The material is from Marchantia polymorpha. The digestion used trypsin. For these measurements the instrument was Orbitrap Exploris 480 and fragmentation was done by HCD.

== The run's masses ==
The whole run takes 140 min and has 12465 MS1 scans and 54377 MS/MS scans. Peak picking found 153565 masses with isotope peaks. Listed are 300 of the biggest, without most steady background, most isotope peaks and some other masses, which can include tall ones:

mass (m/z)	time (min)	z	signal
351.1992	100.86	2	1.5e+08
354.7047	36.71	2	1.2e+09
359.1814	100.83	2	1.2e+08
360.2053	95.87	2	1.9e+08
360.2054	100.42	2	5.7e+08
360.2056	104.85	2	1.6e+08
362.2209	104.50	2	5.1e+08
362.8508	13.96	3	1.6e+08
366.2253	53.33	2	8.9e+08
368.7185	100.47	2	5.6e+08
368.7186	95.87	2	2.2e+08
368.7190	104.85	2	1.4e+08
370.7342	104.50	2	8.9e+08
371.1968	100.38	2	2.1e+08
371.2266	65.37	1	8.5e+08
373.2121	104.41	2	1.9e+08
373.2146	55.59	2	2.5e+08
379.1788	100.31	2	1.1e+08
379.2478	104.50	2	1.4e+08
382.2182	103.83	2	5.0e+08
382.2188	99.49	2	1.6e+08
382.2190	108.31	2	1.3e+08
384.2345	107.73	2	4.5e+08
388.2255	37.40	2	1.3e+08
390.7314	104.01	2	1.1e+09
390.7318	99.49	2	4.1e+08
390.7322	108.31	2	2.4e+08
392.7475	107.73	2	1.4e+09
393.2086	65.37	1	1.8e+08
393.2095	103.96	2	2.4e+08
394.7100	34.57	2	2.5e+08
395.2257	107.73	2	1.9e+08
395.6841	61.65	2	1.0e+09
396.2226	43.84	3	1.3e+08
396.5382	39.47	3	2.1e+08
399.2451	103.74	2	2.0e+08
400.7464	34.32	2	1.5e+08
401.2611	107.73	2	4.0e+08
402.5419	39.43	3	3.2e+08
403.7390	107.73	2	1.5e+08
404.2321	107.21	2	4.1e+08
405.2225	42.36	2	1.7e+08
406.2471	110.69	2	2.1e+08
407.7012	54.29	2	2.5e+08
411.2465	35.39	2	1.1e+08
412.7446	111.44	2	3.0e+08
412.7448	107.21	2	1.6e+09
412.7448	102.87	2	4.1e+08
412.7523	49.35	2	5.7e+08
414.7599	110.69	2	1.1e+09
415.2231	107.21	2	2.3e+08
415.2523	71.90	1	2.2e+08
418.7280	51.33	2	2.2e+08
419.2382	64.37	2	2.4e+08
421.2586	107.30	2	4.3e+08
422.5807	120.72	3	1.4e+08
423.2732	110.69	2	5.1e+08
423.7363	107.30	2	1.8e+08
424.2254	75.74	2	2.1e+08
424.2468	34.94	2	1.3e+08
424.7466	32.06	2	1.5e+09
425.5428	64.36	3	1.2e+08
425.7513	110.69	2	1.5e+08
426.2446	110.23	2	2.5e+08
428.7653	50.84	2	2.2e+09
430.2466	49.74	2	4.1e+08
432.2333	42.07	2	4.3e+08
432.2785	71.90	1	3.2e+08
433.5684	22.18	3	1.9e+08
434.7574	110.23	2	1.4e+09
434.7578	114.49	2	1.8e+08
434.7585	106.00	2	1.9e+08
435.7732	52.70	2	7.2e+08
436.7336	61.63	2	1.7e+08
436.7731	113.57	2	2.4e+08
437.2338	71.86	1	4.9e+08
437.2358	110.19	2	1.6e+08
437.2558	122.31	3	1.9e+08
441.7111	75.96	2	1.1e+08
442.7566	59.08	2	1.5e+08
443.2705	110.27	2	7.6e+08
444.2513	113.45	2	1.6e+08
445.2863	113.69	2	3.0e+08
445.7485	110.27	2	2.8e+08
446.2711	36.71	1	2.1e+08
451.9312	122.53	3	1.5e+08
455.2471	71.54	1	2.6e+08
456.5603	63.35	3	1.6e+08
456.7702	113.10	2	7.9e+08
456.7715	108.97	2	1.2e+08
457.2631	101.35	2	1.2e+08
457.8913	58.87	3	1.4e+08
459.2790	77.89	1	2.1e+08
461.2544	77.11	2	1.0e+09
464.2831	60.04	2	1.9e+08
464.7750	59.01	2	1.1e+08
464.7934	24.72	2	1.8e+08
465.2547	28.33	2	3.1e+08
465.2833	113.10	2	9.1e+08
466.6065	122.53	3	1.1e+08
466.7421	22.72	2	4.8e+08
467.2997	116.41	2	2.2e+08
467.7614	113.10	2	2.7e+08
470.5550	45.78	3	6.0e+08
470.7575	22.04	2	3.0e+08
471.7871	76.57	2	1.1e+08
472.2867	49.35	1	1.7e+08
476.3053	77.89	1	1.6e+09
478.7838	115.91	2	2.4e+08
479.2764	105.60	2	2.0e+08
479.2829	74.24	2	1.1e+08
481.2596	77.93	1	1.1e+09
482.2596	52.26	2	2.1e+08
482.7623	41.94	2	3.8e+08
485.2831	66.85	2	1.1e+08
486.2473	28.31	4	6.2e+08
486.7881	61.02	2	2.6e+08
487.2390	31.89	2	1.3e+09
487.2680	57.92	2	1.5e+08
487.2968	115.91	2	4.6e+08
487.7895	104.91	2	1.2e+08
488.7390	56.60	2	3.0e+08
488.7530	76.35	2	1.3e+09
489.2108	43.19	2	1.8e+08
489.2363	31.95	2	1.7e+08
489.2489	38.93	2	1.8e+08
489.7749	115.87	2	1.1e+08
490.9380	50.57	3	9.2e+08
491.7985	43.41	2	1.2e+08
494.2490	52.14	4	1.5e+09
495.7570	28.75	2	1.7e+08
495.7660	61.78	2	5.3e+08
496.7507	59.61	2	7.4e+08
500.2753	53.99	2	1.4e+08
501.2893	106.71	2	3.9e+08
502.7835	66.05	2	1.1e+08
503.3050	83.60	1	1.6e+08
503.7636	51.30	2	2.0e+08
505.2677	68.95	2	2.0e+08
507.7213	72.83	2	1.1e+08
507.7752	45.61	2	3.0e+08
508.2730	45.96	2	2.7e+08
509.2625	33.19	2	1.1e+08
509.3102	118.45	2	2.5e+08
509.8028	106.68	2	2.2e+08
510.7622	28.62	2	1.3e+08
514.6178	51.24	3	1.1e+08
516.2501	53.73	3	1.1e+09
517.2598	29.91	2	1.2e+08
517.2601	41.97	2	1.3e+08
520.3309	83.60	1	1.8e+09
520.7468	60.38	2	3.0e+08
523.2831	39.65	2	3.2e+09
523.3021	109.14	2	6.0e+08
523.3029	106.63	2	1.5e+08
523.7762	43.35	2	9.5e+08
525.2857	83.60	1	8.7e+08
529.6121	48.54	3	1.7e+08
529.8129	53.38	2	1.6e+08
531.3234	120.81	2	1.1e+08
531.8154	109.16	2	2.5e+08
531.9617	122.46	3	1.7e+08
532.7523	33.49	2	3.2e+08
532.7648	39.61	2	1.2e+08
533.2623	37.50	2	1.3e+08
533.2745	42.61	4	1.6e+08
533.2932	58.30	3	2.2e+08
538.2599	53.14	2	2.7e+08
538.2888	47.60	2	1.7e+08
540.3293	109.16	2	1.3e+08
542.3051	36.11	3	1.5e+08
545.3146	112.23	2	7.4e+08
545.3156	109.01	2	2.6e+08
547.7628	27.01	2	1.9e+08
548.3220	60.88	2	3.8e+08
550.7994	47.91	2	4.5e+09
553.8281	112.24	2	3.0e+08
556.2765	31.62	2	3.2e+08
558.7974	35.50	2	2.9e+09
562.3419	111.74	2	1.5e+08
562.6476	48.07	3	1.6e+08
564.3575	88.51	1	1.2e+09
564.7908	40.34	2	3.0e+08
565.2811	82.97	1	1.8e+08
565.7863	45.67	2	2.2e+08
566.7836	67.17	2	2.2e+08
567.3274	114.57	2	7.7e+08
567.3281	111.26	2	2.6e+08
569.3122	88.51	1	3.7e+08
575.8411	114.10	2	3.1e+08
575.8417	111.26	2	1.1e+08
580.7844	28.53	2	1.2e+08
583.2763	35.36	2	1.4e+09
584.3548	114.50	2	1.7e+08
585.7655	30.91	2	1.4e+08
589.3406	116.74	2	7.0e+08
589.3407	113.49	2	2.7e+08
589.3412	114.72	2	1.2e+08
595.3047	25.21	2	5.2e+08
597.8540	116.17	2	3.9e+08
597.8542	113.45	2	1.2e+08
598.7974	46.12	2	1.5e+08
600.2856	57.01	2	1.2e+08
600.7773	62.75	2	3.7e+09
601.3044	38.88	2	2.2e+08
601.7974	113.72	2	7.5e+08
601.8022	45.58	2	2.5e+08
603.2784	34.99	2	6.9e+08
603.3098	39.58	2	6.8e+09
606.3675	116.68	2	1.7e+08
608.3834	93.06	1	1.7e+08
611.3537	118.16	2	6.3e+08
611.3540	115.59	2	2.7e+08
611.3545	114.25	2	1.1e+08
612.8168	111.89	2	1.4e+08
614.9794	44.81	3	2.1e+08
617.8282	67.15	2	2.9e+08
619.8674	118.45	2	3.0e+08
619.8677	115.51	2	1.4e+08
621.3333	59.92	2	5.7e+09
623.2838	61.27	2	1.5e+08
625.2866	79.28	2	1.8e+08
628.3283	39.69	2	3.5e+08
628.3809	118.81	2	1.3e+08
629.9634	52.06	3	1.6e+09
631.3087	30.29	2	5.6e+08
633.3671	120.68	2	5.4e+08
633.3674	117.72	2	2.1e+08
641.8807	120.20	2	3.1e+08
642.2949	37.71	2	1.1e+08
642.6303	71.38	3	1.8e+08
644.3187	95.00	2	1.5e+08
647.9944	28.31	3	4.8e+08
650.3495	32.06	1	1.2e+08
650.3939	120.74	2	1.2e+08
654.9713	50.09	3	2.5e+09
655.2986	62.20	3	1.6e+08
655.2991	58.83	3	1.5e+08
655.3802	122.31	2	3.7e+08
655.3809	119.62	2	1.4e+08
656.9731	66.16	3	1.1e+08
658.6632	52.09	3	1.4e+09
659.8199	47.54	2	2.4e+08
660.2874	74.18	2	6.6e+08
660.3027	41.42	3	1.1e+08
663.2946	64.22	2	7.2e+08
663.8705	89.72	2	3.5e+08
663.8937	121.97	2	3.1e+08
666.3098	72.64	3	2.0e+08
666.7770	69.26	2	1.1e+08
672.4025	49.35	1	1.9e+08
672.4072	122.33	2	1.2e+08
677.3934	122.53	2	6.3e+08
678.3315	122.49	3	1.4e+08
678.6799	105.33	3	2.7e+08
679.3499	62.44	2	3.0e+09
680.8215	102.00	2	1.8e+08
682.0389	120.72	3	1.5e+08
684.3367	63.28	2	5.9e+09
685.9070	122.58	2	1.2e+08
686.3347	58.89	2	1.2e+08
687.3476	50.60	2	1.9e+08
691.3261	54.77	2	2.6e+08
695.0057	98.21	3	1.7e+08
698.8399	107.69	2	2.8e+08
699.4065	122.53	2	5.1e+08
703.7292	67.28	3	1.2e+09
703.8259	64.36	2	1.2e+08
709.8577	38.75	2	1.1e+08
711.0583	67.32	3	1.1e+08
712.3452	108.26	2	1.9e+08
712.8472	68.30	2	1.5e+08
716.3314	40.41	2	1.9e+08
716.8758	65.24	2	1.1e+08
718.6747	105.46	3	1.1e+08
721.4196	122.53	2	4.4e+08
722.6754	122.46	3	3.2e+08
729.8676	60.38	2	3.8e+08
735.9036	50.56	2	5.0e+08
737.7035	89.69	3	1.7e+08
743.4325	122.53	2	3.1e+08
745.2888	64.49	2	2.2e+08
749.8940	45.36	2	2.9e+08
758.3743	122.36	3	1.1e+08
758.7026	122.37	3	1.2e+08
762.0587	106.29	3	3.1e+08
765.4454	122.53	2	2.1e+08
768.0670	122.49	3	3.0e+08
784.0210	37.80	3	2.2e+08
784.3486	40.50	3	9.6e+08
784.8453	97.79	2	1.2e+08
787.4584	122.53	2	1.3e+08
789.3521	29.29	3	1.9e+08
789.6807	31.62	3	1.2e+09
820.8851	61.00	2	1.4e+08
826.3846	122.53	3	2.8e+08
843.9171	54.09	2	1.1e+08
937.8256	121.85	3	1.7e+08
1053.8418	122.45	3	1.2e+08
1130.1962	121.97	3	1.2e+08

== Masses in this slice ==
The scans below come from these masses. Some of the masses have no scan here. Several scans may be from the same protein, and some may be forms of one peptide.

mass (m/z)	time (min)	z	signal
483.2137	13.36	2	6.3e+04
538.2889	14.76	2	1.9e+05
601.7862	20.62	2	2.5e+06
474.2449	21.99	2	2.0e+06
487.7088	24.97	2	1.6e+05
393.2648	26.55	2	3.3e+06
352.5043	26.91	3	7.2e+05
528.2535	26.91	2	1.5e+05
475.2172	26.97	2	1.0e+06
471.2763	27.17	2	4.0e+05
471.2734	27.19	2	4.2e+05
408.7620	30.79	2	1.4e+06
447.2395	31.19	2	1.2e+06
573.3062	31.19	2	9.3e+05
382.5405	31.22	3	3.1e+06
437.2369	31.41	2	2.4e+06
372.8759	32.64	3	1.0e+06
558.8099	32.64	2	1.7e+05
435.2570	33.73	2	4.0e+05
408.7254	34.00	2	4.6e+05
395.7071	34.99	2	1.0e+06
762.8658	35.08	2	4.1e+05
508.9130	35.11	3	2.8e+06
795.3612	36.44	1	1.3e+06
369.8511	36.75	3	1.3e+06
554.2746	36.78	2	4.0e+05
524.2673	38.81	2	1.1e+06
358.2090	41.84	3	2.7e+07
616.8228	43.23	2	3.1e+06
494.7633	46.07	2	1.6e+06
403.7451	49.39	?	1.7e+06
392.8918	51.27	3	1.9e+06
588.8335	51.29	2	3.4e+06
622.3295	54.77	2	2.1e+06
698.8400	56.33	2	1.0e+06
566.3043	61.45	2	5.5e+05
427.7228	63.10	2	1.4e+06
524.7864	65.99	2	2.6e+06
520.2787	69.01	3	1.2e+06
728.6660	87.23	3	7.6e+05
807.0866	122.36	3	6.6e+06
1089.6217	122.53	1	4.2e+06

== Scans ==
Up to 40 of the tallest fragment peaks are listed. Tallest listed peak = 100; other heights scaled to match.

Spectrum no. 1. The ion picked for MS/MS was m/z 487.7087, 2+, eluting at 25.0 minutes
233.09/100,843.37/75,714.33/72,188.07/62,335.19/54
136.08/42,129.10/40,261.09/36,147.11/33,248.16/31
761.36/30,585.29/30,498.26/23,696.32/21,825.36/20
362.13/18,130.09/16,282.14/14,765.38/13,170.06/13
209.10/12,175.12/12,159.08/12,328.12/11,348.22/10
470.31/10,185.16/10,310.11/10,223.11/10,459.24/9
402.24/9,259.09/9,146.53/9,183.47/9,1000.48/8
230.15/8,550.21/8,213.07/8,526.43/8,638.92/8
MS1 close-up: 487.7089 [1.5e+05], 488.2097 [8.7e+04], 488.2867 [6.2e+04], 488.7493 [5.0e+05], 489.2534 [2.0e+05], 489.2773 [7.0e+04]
Top candidate: MEESYSTK
Confidence in the match: firm
Source protein: Kinesin motor domain-containing protein (Mp_1g03990, A0AAF6ALA4)
Assigned peaks:
y1-18 129.10
y1-17 130.09
Y immonium 136.08
y1 147.11
y2-18 230.15
a2 233.09
y2 248.16
int. EE 259.09
b2 261.09
y3 335.19
a3 362.13
y4 498.26
y5 585.29
y6-18 696.32
y6 714.33
y7-18 825.36
y7 843.37

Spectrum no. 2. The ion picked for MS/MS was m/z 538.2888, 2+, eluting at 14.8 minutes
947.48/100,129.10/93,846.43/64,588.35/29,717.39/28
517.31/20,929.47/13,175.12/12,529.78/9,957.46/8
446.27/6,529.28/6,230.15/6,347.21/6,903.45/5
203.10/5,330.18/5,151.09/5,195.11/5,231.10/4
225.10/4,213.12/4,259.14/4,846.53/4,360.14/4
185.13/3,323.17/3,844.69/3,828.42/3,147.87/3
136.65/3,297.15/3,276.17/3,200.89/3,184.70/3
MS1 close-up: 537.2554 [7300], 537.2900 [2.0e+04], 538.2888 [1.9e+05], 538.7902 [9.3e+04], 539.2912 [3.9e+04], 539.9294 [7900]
Top candidate: KTEEAAVATR
Confidence in the match: firm
Source protein: Kinesin motor domain-containing protein (Mp_1g03990, A0AAF6ALA4)
Assigned peaks:
y1 175.12
int. TE-28 203.10
b2-17 213.12
b2 230.15
int. TE 231.10
y2-17 259.14
y2 276.17
y3-17 330.18
y3 347.21
int. TEE 360.14
y4 446.27
y5 517.31
precursor-18^2+ 529.28
precursor-17^2+ 529.78
y6 588.35
y7 717.39
y8-18 828.42
y8 846.43
y9-18 929.47
y9 947.48

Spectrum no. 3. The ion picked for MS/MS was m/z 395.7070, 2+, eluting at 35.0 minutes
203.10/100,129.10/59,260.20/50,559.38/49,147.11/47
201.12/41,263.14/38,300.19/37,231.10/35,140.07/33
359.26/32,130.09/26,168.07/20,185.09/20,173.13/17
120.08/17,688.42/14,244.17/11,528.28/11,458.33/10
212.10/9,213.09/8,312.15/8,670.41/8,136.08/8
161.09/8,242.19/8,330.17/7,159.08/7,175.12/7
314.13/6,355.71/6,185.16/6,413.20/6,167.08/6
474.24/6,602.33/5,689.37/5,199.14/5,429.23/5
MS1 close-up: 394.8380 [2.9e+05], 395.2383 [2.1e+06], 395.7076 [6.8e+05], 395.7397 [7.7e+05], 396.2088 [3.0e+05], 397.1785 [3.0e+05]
Top candidate: TSKPNPF
Confidence in the match: fair
Source protein: CCHC-type domain-containing protein (Mp_1g02250, A0AAF6AKN3), if the peptide is right
Assigned peaks:
F immonium 120.08
a2 161.09
y2 263.14
y4 474.24
b5 528.28
y5 602.33
y6 689.37

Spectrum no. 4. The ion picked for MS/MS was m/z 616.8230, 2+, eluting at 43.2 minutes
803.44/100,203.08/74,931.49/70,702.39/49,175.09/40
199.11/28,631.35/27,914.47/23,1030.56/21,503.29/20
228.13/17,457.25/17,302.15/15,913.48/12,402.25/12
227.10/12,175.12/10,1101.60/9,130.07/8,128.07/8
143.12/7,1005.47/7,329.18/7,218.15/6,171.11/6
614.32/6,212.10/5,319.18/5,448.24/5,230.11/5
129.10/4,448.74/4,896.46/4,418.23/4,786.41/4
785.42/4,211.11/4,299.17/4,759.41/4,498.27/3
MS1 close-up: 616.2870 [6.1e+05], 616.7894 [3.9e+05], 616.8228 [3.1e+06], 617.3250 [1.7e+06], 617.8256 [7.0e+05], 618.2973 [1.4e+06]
Top candidate: MAVQTAQTGGLR
Confidence in the match: firm
Source protein: CCHC-type domain-containing protein (Mp_1g02250, A0AAF6AKN3)
Assigned peaks:
int. AV-28 143.12
int. AV 171.11
a2 175.09
y1 175.12
b2 203.08
int. QT-18 212.10
int. VQ 228.13
int. QT 230.11
int. AVQ 299.17
b3 302.15
int. VQT 329.18
y4 402.25
y9-18^2+ 457.25
y5 503.29
y6-17 614.32
y6 631.35
y7 702.39
y8-18 785.42
y8-17 786.41
y8 803.44
y9-18 913.48
y9-17 914.47
y9 931.49
y10 1030.56
y11 1101.60

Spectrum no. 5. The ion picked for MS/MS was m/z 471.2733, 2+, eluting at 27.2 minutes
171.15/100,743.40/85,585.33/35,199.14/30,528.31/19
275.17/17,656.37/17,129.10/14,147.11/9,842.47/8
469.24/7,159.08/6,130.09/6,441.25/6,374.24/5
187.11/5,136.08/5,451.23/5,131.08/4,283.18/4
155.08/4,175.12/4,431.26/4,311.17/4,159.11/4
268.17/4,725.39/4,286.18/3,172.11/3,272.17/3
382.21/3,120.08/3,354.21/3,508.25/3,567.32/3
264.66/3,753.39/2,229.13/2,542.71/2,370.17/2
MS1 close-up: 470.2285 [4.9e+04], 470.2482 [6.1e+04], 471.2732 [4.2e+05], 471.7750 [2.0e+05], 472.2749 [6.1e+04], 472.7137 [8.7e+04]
Top candidate: VVSAGPGVGAK
Confidence in the match: firm
Source protein: Kinesin motor domain-containing protein (Mp_1g03990, A0AAF6ALA4)
Assigned peaks:
y1-18 129.10
y1-17 130.09
int. SA-28 131.08
y1 147.11
int. GP 155.08
int. SA 159.08
int. VS-28 159.11
a2 171.15
int. VS 187.11
b2 199.14
y6^2+ 264.66
b3-18 268.17
y3 275.17
b3 286.18
int. GPGV 311.17
y4 374.24
int. PGVGA 382.21
y5 431.26
y6 528.31
y7 585.33
y8 656.37
y9-18 725.39
y9 743.40
y10 842.47

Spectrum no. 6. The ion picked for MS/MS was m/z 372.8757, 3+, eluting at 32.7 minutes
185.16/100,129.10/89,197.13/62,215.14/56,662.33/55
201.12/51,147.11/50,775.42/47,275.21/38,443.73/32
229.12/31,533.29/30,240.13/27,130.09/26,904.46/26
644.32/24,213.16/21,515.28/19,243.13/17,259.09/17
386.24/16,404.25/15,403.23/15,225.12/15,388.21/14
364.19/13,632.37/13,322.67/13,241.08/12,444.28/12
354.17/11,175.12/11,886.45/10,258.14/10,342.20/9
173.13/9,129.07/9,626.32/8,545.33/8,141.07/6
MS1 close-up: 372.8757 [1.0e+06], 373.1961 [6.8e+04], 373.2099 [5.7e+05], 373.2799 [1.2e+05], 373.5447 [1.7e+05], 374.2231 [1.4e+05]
Top candidate: LVELEEEKK
Confidence in the match: firm
Source protein: Kinesin motor domain-containing protein (Mp_1g03990, A0AAF6ALA4)
Assigned peaks:
y1-18 129.10
y1-17 130.09
y1 147.11
a2 185.16
int. VE-28 201.12
b2 213.16
int. EL-28 215.14
int. EL-18 225.12
int. VE 229.12
int. EE-18 241.08
int. EL 243.13
y4-18^2+ 258.14
int. EE 259.09
y2 275.21
y5-18^2+ 322.67
b3 342.20
y3-18 386.24
y6^2+ 388.21
y3 404.25
y7-18^2+ 443.73
y4-18 515.28
y4 533.29
y5-18 644.32
y5 662.33
y6 775.42
y7-18 886.45
y7 904.46

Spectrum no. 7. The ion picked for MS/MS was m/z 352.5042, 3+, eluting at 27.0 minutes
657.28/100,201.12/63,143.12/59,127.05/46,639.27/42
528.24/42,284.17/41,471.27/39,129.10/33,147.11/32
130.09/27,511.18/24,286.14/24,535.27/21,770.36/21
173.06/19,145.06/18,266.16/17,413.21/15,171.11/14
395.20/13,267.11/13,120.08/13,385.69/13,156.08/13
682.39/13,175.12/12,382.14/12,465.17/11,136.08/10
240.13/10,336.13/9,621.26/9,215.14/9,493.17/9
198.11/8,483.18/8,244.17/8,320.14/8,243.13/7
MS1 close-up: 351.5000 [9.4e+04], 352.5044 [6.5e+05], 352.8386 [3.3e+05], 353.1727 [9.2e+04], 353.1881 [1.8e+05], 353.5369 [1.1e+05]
Top candidate: LGDIEDEHK
Confidence in the match: firm
Source protein: Kinesin motor domain-containing protein (Mp_1g03990, A0AAF6ALA4)
Assigned peaks:
y1-18 129.10
y1-17 130.09
a2 143.12
int. GD-28 145.06
y1 147.11
b2 171.11
int. GD 173.06
y3-18^2+ 198.11
int. IE-28 215.14
int. IE 243.13
y2-18 266.16
int. EH 267.11
y2 284.17
b3 286.14
y5-18^2+ 320.14
int. DEH 382.14
y6^2+ 385.69
y3-18 395.20
y3 413.21
int. EDEH 511.18
y4 528.24
y5-18 639.27
y5 657.28
y6 770.36

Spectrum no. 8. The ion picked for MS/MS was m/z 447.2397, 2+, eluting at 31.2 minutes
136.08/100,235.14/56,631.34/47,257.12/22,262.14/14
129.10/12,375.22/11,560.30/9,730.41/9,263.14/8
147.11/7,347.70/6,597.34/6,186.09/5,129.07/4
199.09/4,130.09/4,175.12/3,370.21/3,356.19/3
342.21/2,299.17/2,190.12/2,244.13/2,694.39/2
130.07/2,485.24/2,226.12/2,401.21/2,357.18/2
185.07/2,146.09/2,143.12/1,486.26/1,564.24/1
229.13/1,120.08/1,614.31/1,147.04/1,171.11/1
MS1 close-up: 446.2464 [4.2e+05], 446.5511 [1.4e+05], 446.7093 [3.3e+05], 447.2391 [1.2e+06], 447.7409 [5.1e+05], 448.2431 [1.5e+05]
Top candidate: YVAAAEAAK
Confidence in the match: fair
Source protein: Reverse transcriptase Ty1/copia-type domain-containing protein (AXG93_509s1470, A0A176W9J0), if the peptide is right
Assigned peaks:
y1-18 129.10
y1-17 130.09
Y immonium 136.08
int. VA-28 143.12
y1 147.11
int. VA 171.11
a2 235.14
b2 263.14
y6 560.30
y7-17 614.31
y7 631.34
y8 730.41

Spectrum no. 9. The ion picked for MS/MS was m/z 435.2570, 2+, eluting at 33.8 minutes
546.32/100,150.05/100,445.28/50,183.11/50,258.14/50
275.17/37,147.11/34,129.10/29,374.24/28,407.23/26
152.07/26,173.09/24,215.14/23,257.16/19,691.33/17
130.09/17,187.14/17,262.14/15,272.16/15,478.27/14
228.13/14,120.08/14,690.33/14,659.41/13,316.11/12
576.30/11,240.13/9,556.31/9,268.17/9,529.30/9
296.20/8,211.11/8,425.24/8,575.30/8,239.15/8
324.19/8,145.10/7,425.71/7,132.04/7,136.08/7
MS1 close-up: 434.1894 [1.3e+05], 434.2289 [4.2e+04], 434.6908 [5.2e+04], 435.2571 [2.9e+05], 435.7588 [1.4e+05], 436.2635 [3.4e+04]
Top candidate: unidentified

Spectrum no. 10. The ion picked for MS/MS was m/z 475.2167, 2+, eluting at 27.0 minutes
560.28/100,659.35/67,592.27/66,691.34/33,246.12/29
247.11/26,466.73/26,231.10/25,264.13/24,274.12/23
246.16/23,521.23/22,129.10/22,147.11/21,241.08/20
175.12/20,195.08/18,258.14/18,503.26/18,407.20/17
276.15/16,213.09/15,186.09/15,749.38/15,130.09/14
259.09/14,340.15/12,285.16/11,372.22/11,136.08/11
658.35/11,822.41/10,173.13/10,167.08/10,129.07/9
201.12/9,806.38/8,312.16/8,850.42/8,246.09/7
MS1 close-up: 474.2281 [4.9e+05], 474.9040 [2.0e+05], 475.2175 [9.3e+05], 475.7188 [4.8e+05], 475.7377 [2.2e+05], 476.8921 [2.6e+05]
Top candidate: EEVANMEK
Confidence in the match: firm
Source protein: CCHC-type domain-containing protein (Mp_1g02250, A0AAF6AKN3)
Assigned peaks:
y1-18 129.10
y1-17 130.09
y1 147.11
a2 231.10
b2-18 241.08
y2-18 258.14
b2 259.09
y2 276.15
int. VAN 285.16
b3-18 340.15
y3 407.20
y5 592.27
y6 691.34

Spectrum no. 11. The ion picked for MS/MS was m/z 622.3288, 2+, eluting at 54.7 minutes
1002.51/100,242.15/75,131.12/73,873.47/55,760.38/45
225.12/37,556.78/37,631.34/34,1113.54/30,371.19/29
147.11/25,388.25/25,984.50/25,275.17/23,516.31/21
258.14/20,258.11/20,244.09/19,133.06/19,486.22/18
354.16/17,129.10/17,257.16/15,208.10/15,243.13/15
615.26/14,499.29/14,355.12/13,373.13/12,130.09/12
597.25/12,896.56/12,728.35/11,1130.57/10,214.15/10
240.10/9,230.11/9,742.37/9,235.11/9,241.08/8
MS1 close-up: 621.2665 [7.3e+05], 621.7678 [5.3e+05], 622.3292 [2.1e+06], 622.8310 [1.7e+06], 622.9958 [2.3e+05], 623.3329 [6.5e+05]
Top candidate: IQELEDQLQK
Confidence in the match: firm
Source protein: Kinesin motor domain-containing protein (Mp_1g03990, A0AAF6ALA4)
Assigned peaks:
y1-18 129.10
y1-17 130.09
y1 147.11
a2 214.15
b2-17 225.12
int. QE-28 230.11
int. QE-18 240.10
b2 242.15
int. EL 243.13
int. DQ 244.09
y2-18 257.16
int. QE 258.11
y2-17 258.14
y2 275.17
b3-17 354.16
int. EDQ-18 355.12
b3 371.19
int. EDQ 373.13
y3 388.25
int. LEDQ 486.22
y4-17 499.29
y4 516.31
y9-18^2+ 556.78
y5 631.34
b6 728.35
y6-18 742.37
y6 760.38
y7 873.47
y8-18 984.50
y8 1002.51
y9-17 1113.54
y9 1130.57

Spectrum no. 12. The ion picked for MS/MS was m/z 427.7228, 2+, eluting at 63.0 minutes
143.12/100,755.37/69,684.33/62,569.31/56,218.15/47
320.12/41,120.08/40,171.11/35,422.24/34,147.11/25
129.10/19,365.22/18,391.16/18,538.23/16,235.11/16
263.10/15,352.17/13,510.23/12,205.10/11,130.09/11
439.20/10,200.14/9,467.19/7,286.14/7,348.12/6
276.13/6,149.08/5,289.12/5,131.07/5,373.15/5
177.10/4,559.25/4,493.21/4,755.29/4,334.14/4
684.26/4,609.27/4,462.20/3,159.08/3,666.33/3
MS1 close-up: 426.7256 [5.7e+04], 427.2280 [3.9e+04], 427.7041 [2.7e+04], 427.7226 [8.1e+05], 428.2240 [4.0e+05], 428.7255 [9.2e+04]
Top candidate: VADFGFAK
Confidence in the match: firm
Source protein: Protein kinase domain-containing protein (AXG93_3857s1110, A0A176W4D7)
Assigned peaks:
F immonium 120.08
y1-18 129.10
y1-17 130.09
a2 143.12
y1 147.11
b2 171.11
int. FG-28 177.10
y2-18 200.14
int. FG 205.10
y2 218.15
int. DF-28 235.11
int. DF 263.10
int. GFA 276.13
b3 286.14
int. DFG 320.12
int. ADF 334.14
int. FGF 352.17
y3 365.22
int. ADFG 391.16
y4 422.24
int. DFGF 467.19
y5 569.31
y6-18 666.33
y6 684.33
y7 755.37

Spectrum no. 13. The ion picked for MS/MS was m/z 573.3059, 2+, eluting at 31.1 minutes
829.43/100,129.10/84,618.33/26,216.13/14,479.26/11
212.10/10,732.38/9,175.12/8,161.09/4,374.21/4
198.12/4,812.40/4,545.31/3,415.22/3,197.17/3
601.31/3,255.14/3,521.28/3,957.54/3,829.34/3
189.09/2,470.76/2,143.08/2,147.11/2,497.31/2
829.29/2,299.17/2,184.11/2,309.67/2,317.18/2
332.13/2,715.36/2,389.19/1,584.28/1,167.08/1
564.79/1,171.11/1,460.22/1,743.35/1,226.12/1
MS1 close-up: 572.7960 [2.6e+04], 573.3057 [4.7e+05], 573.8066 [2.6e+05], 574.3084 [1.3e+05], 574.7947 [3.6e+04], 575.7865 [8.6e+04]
Top candidate: TSKPNPFGAAR
Confidence in the match: firm
Source protein: CCHC-type domain-containing protein (Mp_1g02250, A0AAF6AKN3)
Assigned peaks:
int. AA 143.08
a2 161.09
y1 175.12
int. PN-28 184.11
b2 189.09
int. SK-18 198.12
int. PN 212.10
int. SK 216.13
b3-18 299.17
y6^2+ 309.67
b3 317.18
y4 374.21
b8^2+ 415.22
y9-17^2+ 470.76
y9^2+ 479.26
y5 521.28
precursor-17^2+ 564.79
int. PNPFGA 584.28
y6-17 601.31
y6 618.33
y7-17 715.36
y7 732.38
b8-17 812.40
b8 829.43
y9 957.54

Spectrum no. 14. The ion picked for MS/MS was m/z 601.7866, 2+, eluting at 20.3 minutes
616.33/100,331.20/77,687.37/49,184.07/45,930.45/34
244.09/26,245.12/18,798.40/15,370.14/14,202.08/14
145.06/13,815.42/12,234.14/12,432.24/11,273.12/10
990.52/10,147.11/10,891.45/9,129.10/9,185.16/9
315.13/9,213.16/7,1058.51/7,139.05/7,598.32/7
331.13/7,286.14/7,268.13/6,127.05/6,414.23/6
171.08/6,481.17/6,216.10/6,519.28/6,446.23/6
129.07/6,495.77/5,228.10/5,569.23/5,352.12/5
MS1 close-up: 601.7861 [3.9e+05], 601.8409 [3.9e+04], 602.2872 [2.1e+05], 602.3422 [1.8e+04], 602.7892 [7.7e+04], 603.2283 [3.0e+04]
Top candidate: GSGADQAPSTPSK
Confidence in the match: firm
Source protein: CCHC-type domain-containing protein (Mp_1g02250, A0AAF6AKN3)
Assigned peaks:
b2-18 127.05
int. GA 129.07
y1-18 129.10
b2 145.06
y1 147.11
b3-18 184.07
b3 202.08
int. SGA 216.10
y2 234.14
int. DQ 244.09
a4 245.12
int. PST-18 268.13
b4 273.12
int. PST 286.14
int. ADQ 315.13
int. SGAD 331.13
y3 331.20
b5-18 370.14
y4-18 414.23
y4 432.24
y5 519.28
b7-18 569.23
y6-18 598.32
y6 616.33
y7 687.37
y8-17 798.40
y8 815.42
y9 930.45
y11 1058.51

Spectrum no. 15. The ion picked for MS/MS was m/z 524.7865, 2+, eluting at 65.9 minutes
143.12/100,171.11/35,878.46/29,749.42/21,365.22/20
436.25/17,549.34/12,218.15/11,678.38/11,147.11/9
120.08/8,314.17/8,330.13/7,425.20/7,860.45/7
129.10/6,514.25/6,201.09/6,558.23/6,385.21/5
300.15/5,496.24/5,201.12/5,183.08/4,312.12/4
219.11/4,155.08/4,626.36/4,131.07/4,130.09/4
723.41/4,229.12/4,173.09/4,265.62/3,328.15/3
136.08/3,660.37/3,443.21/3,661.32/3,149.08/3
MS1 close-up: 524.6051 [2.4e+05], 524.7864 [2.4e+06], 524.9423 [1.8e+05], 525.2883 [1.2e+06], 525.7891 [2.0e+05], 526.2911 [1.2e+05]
Top candidate: AVEAELAFAK
Confidence in the match: firm
Source protein: CCHC-type domain-containing protein (Mp_1g02250, A0AAF6AKN3)
Assigned peaks:
F immonium 120.08
y1-18 129.10
y1-17 130.09
a2 143.12
y1 147.11
b2 171.11
int. EA-28 173.09
int. EA-18 183.08
int. EA 201.09
y2-17 201.12
y2 218.15
int. AF 219.11
int. VE 229.12
b3 300.15
int. EAE-18 312.12
int. AEL 314.17
int. EAE 330.13
y3 365.22
int. AELA 385.21
y4 436.25
int. EAEL 443.21
y5 549.34
y6-18 660.37
y6 678.38
y7 749.42
y8-18 860.45
y8 878.46

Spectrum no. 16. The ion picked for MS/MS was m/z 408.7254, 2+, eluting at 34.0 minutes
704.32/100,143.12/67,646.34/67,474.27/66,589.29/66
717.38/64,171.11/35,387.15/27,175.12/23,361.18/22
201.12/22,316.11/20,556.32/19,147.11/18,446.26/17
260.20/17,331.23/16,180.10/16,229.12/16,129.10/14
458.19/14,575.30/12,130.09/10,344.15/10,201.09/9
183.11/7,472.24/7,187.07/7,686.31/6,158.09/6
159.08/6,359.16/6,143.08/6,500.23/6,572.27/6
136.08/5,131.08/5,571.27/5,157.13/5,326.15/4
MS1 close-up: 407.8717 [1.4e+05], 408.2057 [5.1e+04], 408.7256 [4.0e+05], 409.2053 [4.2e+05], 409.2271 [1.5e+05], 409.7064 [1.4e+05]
Top candidate: VAAEDALK
Confidence in the match: firm
Source protein: Importin N-terminal domain-containing protein (AXG93_323s1010, A0A176VSE9)
Assigned peaks:
y1-18 129.10
y1-17 130.09
a2 143.12
y1 147.11
b2 171.11
y2 260.20
int. AED 316.11
y3 331.23
int. AAED 387.15
y4 446.26
y5 575.30
y6 646.34
y7 717.38
Likely co-fragmented peptide: IDDLGER [z=2] - y1 175.12, b2 229.12, y3 361.18, y4 474.27, y5 589.29, y6 704.32

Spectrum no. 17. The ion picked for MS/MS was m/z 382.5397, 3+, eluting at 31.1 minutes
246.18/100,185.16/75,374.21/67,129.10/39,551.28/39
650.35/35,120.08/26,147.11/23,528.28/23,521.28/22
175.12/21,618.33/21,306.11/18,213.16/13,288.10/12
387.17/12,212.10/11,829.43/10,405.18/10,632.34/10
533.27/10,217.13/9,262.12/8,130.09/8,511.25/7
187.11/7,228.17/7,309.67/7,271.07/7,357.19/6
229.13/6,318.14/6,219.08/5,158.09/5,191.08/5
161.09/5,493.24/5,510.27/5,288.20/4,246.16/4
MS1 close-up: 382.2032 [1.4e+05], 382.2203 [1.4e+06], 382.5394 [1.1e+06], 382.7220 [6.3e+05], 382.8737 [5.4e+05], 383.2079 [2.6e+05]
Same neutral mass as scan 13, in a different charge state and at about the same time. Shared peaks include scan 13's y1, y4, y5, y6 and y6^2+.
Top candidate: TSKPNPFGAAR
Confidence in the match: firm
Source protein: CCHC-type domain-containing protein (Mp_1g02250, A0AAF6AKN3)
Assigned peaks:
F immonium 120.08
y1-17 158.09
a2 161.09
y1 175.12
y2-17 229.13
y2 246.16
y6^2+ 309.67
y4-17 357.19
y4 374.21
b5-18 510.27
b5-17 511.25
y5 521.28
b5 528.28
y6 618.33

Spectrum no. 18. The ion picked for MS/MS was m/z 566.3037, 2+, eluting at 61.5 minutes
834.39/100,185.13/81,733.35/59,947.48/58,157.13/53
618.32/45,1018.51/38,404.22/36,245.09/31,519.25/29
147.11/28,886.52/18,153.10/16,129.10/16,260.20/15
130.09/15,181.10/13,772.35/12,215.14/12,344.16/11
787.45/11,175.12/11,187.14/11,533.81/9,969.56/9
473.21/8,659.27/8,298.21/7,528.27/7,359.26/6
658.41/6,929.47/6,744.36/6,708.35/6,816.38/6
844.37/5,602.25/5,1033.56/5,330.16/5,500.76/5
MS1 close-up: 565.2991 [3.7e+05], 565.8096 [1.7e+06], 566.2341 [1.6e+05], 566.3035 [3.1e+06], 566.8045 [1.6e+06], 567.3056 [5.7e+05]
Top candidate: IALTDVDAASR
Confidence in the match: firm
Source protein: Kinesin motor domain-containing protein (Mp_1g03990, A0AAF6ALA4)
Assigned peaks:
a2 157.13
y1 175.12
b2 185.13
int. LT-28 187.14
int. LT 215.14
b3 298.21
int. LTD 330.16
y4 404.22
y10-18^2+ 500.76
y5 519.25
y6 618.32
y7 733.35
y8-18 816.38
y8 834.39
y9-18 929.47
y9 947.48
y10 1018.51

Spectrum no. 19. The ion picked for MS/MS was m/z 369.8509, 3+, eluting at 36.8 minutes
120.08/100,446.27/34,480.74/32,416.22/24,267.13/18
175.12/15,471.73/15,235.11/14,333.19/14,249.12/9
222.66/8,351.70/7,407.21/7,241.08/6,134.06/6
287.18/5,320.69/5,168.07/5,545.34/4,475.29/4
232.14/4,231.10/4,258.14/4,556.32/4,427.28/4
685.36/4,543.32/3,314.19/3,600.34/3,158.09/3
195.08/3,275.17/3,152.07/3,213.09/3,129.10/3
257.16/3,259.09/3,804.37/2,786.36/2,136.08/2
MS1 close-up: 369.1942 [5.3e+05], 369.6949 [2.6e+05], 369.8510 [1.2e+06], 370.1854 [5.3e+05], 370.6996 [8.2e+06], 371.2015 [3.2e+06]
Top candidate: FEEEELRR
Confidence in the match: firm
Source protein: Protein kinase domain-containing protein (AXG93_3857s1110, A0A176W4D7)
Assigned peaks:
F immonium 120.08
y1-17 158.09
y1 175.12
y3^2+ 222.66
int. EE-28 231.10
int. EE-18 241.08
a2 249.12
int. EE 259.09
y4^2+ 287.18
y2-17 314.19
y5^2+ 351.70
y6-18^2+ 407.21
y6^2+ 416.22
y3-17 427.28
y7-18^2+ 471.73
y7^2+ 480.74
y4-17 556.32
y5-17 685.36

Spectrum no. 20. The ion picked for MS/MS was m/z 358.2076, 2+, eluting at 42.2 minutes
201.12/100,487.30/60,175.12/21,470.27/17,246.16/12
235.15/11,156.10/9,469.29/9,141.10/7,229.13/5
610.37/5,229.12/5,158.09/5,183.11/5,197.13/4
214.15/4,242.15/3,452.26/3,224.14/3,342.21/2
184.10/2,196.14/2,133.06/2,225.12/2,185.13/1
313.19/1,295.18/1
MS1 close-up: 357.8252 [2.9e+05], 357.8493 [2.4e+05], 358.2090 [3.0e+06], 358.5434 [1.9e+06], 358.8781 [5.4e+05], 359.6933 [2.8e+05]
Top candidate: no reliable match

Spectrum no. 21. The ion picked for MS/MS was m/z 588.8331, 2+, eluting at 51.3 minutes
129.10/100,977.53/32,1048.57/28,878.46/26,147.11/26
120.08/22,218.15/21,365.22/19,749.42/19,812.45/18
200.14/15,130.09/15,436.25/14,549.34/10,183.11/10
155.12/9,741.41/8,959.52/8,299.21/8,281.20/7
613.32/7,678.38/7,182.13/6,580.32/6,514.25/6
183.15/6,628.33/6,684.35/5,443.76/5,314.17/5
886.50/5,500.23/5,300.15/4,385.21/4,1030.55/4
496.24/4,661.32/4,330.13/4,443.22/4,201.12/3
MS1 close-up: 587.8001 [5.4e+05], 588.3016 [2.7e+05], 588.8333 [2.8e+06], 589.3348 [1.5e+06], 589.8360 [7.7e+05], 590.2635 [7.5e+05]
Against scan 15, this peptide measures about 128.09 Da heavier. Recurring here: scan 15's y1, y2, y3, y4, y5, y6, y7 and y8. Moved by the same mass: scan 15's b2 to 299.21 (b3 here).
Top candidate: KAVEAELAFAK
Confidence in the match: firm
Source protein: CCHC-type domain-containing protein (Mp_1g02250, A0AAF6AKN3)
Assigned peaks:
F immonium 120.08
y1-18 129.10
y1-17 130.09
y1 147.11
b2-18 182.13
b2-17 183.11
b2 200.14
y2-17 201.12
y2 218.15
b3-18 281.20
b3 299.21
int. AVE 300.15
int. AEL 314.17
int. EAE 330.13
y3 365.22
int. AELA 385.21
y4 436.25
int. EAEL 443.22
y5 549.34
precursor-17^2+ 580.32
b6 628.33
y6 678.38
b7 741.41
y7 749.42
b8 812.45
y8 878.46
b9 959.52
y9 977.53
b10 1030.55
y10 1048.57

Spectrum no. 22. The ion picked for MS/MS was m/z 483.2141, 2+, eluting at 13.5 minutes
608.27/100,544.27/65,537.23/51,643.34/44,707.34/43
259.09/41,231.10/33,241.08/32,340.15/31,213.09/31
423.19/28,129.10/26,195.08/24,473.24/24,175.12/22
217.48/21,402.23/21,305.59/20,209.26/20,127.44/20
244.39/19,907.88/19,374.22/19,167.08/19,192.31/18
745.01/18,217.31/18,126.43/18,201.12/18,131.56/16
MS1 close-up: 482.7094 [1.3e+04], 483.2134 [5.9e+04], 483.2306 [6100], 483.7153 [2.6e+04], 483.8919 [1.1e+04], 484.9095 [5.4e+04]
Compared with scan 10, this peptide measures about 15.99 Da heavier. The peaks in common include scan 10's b2. Moved by the same mass: scan 10's y3 to 423.19, y5 to 608.27, y6 to 707.34.
Top candidate: EEVANM[Oxidation]EK
Confidence in the match: good
Source protein: CCHC-type domain-containing protein (Mp_1g02250, A0AAF6AKN3)
Assigned peaks:
y1-18 129.10
a2 231.10
b2-18 241.08
b2 259.09
b3-18 340.15
y3 423.19
y4-64 473.24
y4 537.23
y5-64 544.27
y5 608.27
y6-64 643.34
y6 707.34

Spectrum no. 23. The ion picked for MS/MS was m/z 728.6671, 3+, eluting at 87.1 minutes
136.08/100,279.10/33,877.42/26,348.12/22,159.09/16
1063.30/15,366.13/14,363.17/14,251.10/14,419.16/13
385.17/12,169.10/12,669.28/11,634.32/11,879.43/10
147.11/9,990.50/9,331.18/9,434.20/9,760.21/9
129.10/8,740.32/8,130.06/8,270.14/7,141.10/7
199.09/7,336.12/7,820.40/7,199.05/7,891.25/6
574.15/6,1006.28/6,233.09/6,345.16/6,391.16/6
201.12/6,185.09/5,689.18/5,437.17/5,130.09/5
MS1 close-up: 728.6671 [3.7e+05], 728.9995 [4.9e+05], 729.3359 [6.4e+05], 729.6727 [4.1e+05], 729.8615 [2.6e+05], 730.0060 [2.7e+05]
Top candidate: YDSAPATDGSGTALGWTEAWK
Confidence in the match: tentative
Assigned peaks:
y1-18 129.10
y1-17 130.09
Y immonium 136.08
int. AP-28 141.10
y1 147.11
W immonium 159.09
int. AP 169.10
a2 251.10
int. PAT 270.14
b2 279.10
int. GWT 345.16
b3-18 348.12
b3 366.13
int. PATD 385.17
b4-18 419.16
b4 437.17
y5 634.32
y6 820.40
y7 877.42
y8 990.50

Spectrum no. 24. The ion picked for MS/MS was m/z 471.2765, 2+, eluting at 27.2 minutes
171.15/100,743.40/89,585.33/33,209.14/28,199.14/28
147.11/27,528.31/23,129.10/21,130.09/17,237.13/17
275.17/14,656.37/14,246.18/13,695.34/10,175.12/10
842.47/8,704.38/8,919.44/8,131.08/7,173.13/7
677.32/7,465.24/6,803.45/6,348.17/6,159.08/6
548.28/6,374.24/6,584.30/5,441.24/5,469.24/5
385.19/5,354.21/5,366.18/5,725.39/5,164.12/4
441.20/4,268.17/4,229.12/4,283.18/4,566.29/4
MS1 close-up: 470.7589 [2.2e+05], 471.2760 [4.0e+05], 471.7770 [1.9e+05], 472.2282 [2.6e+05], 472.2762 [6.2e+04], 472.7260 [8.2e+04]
The same precursor as scan 5 and at about the same time. Shared peaks include scan 5's y1, y3, y4, y6, y7, y8, y9 and y10.
Top candidate: VVSAGPGVGAK
Confidence in the match: good
Source protein: Kinesin motor domain-containing protein (Mp_1g03990, A0AAF6ALA4)
Assigned peaks:
y1-18 129.10
y1-17 130.09
int. SA-28 131.08
y1 147.11
int. SA 159.08
a2 171.15
b2 199.14
b3-18 268.17
y3 275.17
y4 374.24
y6 528.31
y7 585.33
y8 656.37
y9-18 725.39
y9 743.40
y10 842.47

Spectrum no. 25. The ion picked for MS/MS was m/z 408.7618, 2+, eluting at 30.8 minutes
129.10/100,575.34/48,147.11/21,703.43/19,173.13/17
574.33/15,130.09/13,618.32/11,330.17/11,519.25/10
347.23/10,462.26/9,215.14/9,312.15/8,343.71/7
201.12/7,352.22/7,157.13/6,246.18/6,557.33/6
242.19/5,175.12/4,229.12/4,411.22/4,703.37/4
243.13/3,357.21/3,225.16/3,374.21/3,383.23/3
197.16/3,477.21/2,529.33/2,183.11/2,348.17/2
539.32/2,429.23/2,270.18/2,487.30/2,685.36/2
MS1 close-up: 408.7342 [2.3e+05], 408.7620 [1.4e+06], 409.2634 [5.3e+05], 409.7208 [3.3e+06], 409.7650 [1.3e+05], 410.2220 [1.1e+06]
Top candidate: LKLDTVK
Confidence in the match: firm
Source protein: Protein kinase domain-containing protein (AXG93_3857s1110, A0A176W4D7)
Assigned peaks:
y1-18 129.10
y1-17 130.09
y1 147.11
b2-17 225.16
b2 242.19
y2 246.18
y6-17^2+ 343.71
y3 347.23
y6^2+ 352.22
int. KLD 357.21
int. LDTV 429.23
y4 462.26
y5-18 557.33
y5 575.34
y6 703.43
Likely co-fragmented peptide: LESIAQR [z=2] - y1 175.12, b2 243.13, b3 330.17, y3 374.21, y4 487.30, y5 574.33, y6 703.37

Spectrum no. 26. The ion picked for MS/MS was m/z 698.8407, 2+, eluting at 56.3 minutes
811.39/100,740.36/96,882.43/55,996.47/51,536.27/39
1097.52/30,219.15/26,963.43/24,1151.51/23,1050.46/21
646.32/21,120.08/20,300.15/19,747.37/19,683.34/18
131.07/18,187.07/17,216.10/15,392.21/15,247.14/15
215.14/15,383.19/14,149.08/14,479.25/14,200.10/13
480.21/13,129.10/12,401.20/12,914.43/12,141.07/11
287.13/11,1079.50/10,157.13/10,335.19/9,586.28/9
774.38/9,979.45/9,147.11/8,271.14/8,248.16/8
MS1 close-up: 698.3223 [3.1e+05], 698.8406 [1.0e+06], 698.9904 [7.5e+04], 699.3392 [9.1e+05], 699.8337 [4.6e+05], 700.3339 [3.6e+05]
Top candidate: ADLTNAAGFGSGSTK
Confidence in the match: firm
Source protein: Kinesin motor domain-containing protein (Mp_1g03990, A0AAF6ALA4)
Assigned peaks:
F immonium 120.08
y1-18 129.10
y1 147.11
b2 187.07
int. AAG 200.10
int. LT 215.14
int. TN 216.10
y2 248.16
int. TNA 287.13
b3 300.15
y3 335.19
b4-18 383.19
y4 392.21
b4 401.20
y5 479.25
y6 536.27
b6 586.28
y7 683.34
y8 740.36
y9 811.39
y10 882.43
y11-17 979.45
y11 996.47
y12 1097.52

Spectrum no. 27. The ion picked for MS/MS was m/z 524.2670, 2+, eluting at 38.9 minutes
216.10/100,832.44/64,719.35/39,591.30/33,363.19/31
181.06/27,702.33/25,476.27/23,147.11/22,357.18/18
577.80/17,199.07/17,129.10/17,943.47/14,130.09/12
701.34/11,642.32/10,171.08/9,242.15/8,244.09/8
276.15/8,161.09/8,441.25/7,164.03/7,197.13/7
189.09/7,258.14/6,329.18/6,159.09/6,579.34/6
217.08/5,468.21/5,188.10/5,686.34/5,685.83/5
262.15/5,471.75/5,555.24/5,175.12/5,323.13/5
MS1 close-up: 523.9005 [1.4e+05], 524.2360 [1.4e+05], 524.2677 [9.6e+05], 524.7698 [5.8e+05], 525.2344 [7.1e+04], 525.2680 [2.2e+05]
Top candidate: SQIQDLSEK
Confidence in the match: firm
Source protein: Kinesin motor domain-containing protein (Mp_1g03990, A0AAF6ALA4)
Assigned peaks:
y1-18 129.10
y1-17 130.09
y1 147.11
a2 188.10
int. SE-28 189.09
b2-17 199.07
b2 216.10
int. SE 217.08
int. QI 242.15
int. QD 244.09
y2-18 258.14
y2 276.15
b3 329.18
int. IQD 357.18
y3 363.19
y8-18^2+ 471.75
y4 476.27
b5-17 555.24
y5 591.30
y6-18 701.34
y6-17 702.33
y6 719.35
y7 832.44
y8-17 943.47

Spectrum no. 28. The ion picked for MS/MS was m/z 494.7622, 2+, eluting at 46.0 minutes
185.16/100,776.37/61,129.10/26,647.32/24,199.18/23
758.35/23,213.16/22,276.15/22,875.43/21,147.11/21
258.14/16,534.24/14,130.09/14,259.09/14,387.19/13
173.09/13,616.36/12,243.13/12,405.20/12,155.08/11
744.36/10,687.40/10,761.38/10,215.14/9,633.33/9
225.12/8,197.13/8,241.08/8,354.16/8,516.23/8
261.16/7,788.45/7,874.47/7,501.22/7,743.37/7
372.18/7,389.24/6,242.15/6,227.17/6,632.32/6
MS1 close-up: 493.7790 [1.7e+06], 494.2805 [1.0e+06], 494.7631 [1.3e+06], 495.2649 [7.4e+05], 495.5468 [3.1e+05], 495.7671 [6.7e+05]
Compared with scan 6, this peptide measures about 128.10 Da lighter. Recurring here: that scan's b2 and y1. Shifted by that mass: that scan's y3 to 276.15 (y2 here), y4 to 405.20 (y3 here), y5 to 534.24 (y4 here), y6 to 647.32 (y5 here), y7 to 776.37 (y6 here).
Top candidate: LVELEEEK
Confidence in the match: firm
Source protein: Kinesin motor domain-containing protein (Mp_1g03990, A0AAF6ALA4)
Assigned peaks:
y1-18 129.10
y1-17 130.09
y1 147.11
a2 185.16
b2 213.16
int. EL-28 215.14
int. EL-18 225.12
int. EE-18 241.08
int. EL 243.13
y2-18 258.14
int. EE 259.09
y2 276.15
int. ELE-18 354.16
int. ELE 372.18
y3-18 387.19
y3 405.20
int. ELEE 501.22
y4-18 516.23
y4 534.24
y5 647.32
y6-18 758.35
y6 776.37
y7 875.43

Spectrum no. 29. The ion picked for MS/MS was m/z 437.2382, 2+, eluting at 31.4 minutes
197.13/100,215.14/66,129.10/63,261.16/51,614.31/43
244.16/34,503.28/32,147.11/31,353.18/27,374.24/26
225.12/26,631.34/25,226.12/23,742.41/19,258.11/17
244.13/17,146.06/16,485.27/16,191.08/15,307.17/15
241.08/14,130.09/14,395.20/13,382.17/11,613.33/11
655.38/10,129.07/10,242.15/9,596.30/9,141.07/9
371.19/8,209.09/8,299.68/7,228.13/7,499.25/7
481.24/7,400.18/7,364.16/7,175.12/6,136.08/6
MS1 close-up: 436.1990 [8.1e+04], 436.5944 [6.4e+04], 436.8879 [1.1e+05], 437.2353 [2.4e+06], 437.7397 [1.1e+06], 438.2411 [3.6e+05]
Top candidate: ELQELNK
Confidence in the match: firm
Source protein: Kinesin motor domain-containing protein (Mp_1g03990, A0AAF6ALA4)
Assigned peaks:
y1-18 129.10
y1-17 130.09
y1 147.11
a2 215.14
b2-18 225.12
int. LN 228.13
int. LQ 242.15
y2-17 244.13
int. QE 258.11
y2 261.16
y5-18^2+ 307.17
b3-18 353.18
b3 371.19
y3 374.24
y4-18 485.27
y4 503.28
y5-17 614.31
y5 631.34

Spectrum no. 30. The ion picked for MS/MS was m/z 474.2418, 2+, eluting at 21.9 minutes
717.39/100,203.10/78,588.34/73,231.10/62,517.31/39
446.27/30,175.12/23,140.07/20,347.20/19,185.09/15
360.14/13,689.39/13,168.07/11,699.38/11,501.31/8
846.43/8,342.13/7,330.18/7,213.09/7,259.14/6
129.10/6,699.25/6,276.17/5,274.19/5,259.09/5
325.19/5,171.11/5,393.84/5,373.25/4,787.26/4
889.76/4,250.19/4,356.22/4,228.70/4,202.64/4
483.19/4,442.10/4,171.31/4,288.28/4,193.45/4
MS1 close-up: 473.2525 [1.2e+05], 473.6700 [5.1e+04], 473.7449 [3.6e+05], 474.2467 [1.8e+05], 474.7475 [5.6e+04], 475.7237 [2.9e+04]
Relative to scan 2, this peptide measures about 128.09 Da lighter. Shared peaks include that scan's y1, y2, y3, y4, y5, y6, y7 and y8.
Top candidate: TEEAAVATR
Confidence in the match: firm
Source protein: Kinesin motor domain-containing protein (Mp_1g03990, A0AAF6ALA4)
Assigned peaks:
int. AV 171.11
y1 175.12
a2 203.10
b2-18 213.09
b2 231.10
int. EE 259.09
y2-17 259.14
y2 276.17
y3-17 330.18
b3-18 342.13
y3 347.20
b3 360.14
y4 446.27
y5 517.31
y6 588.34
y7-18 699.38
y7 717.39
y8 846.43

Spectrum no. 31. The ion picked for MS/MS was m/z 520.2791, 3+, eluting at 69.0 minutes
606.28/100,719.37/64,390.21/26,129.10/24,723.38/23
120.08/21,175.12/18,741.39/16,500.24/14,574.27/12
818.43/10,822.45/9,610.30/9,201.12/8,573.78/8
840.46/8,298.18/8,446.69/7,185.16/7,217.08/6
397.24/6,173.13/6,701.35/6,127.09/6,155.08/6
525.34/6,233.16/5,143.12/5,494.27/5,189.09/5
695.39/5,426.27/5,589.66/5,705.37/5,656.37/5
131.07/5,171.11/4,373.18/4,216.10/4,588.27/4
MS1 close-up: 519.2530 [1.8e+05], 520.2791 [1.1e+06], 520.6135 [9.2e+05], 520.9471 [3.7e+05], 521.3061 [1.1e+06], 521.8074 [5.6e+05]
Top candidate: EWKPSIVLSESQR
Confidence in the match: good
Source protein: CCHC-type domain-containing protein (Mp_1g02250, A0AAF6AKN3)
Assigned peaks:
int. SI-28 173.13
y1 175.12
int. SE-28 189.09
int. SI 201.12
int. SQ 216.10
int. SE 217.08
int. PSI 298.18
y3-17 373.18
y3 390.21
int. PSIV 397.24
int. KPSI 426.27
y5-18 588.27
y5 606.28
b5-18 610.30
y6-18 701.35
y6 719.37
b6-18 723.38
b6 741.39
y7 818.43
b7-18 822.45
b7 840.46

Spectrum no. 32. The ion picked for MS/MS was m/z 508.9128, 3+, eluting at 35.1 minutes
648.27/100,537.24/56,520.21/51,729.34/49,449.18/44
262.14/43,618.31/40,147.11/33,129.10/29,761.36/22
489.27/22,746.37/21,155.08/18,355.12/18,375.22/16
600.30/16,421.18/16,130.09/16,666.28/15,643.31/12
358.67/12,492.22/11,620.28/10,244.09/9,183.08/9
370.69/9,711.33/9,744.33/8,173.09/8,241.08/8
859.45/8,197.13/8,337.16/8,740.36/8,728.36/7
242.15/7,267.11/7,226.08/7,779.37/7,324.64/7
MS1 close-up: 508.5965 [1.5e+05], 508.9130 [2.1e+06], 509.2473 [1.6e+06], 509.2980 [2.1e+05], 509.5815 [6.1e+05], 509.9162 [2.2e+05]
Top candidate: EAEHAQLQENLDK
Confidence in the match: firm
Source protein: Kinesin motor domain-containing protein (Mp_1g03990, A0AAF6ALA4)
Assigned peaks:
y1-18 129.10
y1-17 130.09
y1 147.11
a2 173.09
b2-18 183.08
int. EN-18 226.08
int. QL 242.15
int. EN 244.09
y2 262.14
int. EH 267.11
b6-18^2+ 324.64
int. HAQ 337.16
y3 375.22
b4-18 449.18
y4 489.27
b5-18 520.21
y5-18 600.30
y5 618.31
b6-18 648.27
b6 666.28
y6-18 728.36
y6-17 729.34
y6 746.37
b7-18 761.36
b7 779.37
y7 859.45

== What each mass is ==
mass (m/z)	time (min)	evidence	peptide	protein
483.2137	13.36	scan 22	EEVANM[Oxidation]EK	CCHC-type domain-containing protein (A0AAF6AKN3)
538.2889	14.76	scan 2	KTEEAAVATR	Kinesin motor domain-containing protein (A0AAF6ALA4)
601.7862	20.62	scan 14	GSGADQAPSTPSK	CCHC-type domain-containing protein (A0AAF6AKN3)
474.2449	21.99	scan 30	TEEAAVATR	Kinesin motor domain-containing protein (A0AAF6ALA4)
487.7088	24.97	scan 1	MEESYSTK	Kinesin motor domain-containing protein (A0AAF6ALA4)
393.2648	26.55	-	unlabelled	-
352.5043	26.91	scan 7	LGDIEDEHK	Kinesin motor domain-containing protein (A0AAF6ALA4)
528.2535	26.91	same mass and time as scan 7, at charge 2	LGDIEDEHK	Kinesin motor domain-containing protein (A0AAF6ALA4)
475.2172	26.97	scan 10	EEVANMEK	CCHC-type domain-containing protein (A0AAF6AKN3)
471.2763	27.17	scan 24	VVSAGPGVGAK	Kinesin motor domain-containing protein (A0AAF6ALA4)
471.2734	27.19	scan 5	VVSAGPGVGAK	Kinesin motor domain-containing protein (A0AAF6ALA4)
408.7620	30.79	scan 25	LKLDTVK	Protein kinase domain-containing protein (A0A176W4D7)
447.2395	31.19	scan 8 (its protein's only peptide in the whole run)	YVAAAEAAK (uncertain)	Reverse transcriptase Ty1/copia-type domain-containing protein (A0A176W9J0), if the peptide is right (rests on one peptide)
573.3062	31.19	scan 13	TSKPNPFGAAR	CCHC-type domain-containing protein (A0AAF6AKN3)
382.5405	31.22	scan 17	TSKPNPFGAAR	CCHC-type domain-containing protein (A0AAF6AKN3)
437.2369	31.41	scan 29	ELQELNK	Kinesin motor domain-containing protein (A0AAF6ALA4)
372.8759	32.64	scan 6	LVELEEEKK	Kinesin motor domain-containing protein (A0AAF6ALA4)
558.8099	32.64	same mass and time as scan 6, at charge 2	LVELEEEKK	Kinesin motor domain-containing protein (A0AAF6ALA4)
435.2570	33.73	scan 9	unlabelled	-
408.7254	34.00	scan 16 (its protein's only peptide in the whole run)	VAAEDALK	Importin N-terminal domain-containing protein (A0A176VSE9) (rests on one peptide)
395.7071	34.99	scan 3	TSKPNPF (uncertain)	CCHC-type domain-containing protein (A0AAF6AKN3), if the peptide is right
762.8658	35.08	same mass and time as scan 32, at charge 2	EAEHAQLQENLDK	Kinesin motor domain-containing protein (A0AAF6ALA4)
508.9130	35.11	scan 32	EAEHAQLQENLDK	Kinesin motor domain-containing protein (A0AAF6ALA4)
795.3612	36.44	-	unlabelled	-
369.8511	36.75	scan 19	FEEEELRR	Protein kinase domain-containing protein (A0A176W4D7)
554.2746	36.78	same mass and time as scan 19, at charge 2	FEEEELRR	Protein kinase domain-containing protein (A0A176W4D7)
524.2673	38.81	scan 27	SQIQDLSEK	Kinesin motor domain-containing protein (A0AAF6ALA4)
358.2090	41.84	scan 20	unlabelled	-
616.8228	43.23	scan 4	MAVQTAQTGGLR	CCHC-type domain-containing protein (A0AAF6AKN3)
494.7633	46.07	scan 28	LVELEEEK	Kinesin motor domain-containing protein (A0AAF6ALA4)
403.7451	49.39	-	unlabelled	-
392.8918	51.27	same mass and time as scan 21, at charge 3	KAVEAELAFAK	CCHC-type domain-containing protein (A0AAF6AKN3)
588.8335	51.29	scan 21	KAVEAELAFAK	CCHC-type domain-containing protein (A0AAF6AKN3)
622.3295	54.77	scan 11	IQELEDQLQK	Kinesin motor domain-containing protein (A0AAF6ALA4)
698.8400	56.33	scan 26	ADLTNAAGFGSGSTK	Kinesin motor domain-containing protein (A0AAF6ALA4)
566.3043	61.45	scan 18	IALTDVDAASR	Kinesin motor domain-containing protein (A0AAF6ALA4)
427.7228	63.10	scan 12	VADFGFAK	Protein kinase domain-containing protein (A0A176W4D7)
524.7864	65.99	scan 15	AVEAELAFAK	CCHC-type domain-containing protein (A0AAF6AKN3)
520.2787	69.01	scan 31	EWKPSIVLSESQR	CCHC-type domain-containing protein (A0AAF6AKN3)
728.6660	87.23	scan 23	YDSAPATDGSGTALGWTEAWK (only a guess)	-
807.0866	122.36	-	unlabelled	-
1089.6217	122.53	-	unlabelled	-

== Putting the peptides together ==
- Scans 1, 2, 5, 6, 7, 11, 18, 24, 26, 27, 28, 29, 30 and 32: 13 peptides of Kinesin motor domain-containing protein (Mp_1g03990, A0AAF6ALA4). These scans cover residues 177-191, 458-466, 512-521, 537-547, 583-602, 630-638, 665-672, 774-783, 944-952 and 1054-1064 of its 1119 residues.
- Scans 4, 10, 13, 14, 15, 17, 21, 22 and 31: 7 peptides of CCHC-type domain-containing protein (Mp_1g02250, A0AAF6AKN3). These scans cover residues 20-43, 68-80, 84-94, 111-118 and 130-141 of its 350 residues. Scan 3 may belong here too.
- Scans 12, 19 and 25: 3 peptides of Protein kinase domain-containing protein (AXG93_3857s1110, A0A176W4D7). These scans cover residues 205-212, 301-308 and 357-363 of its 413 residues.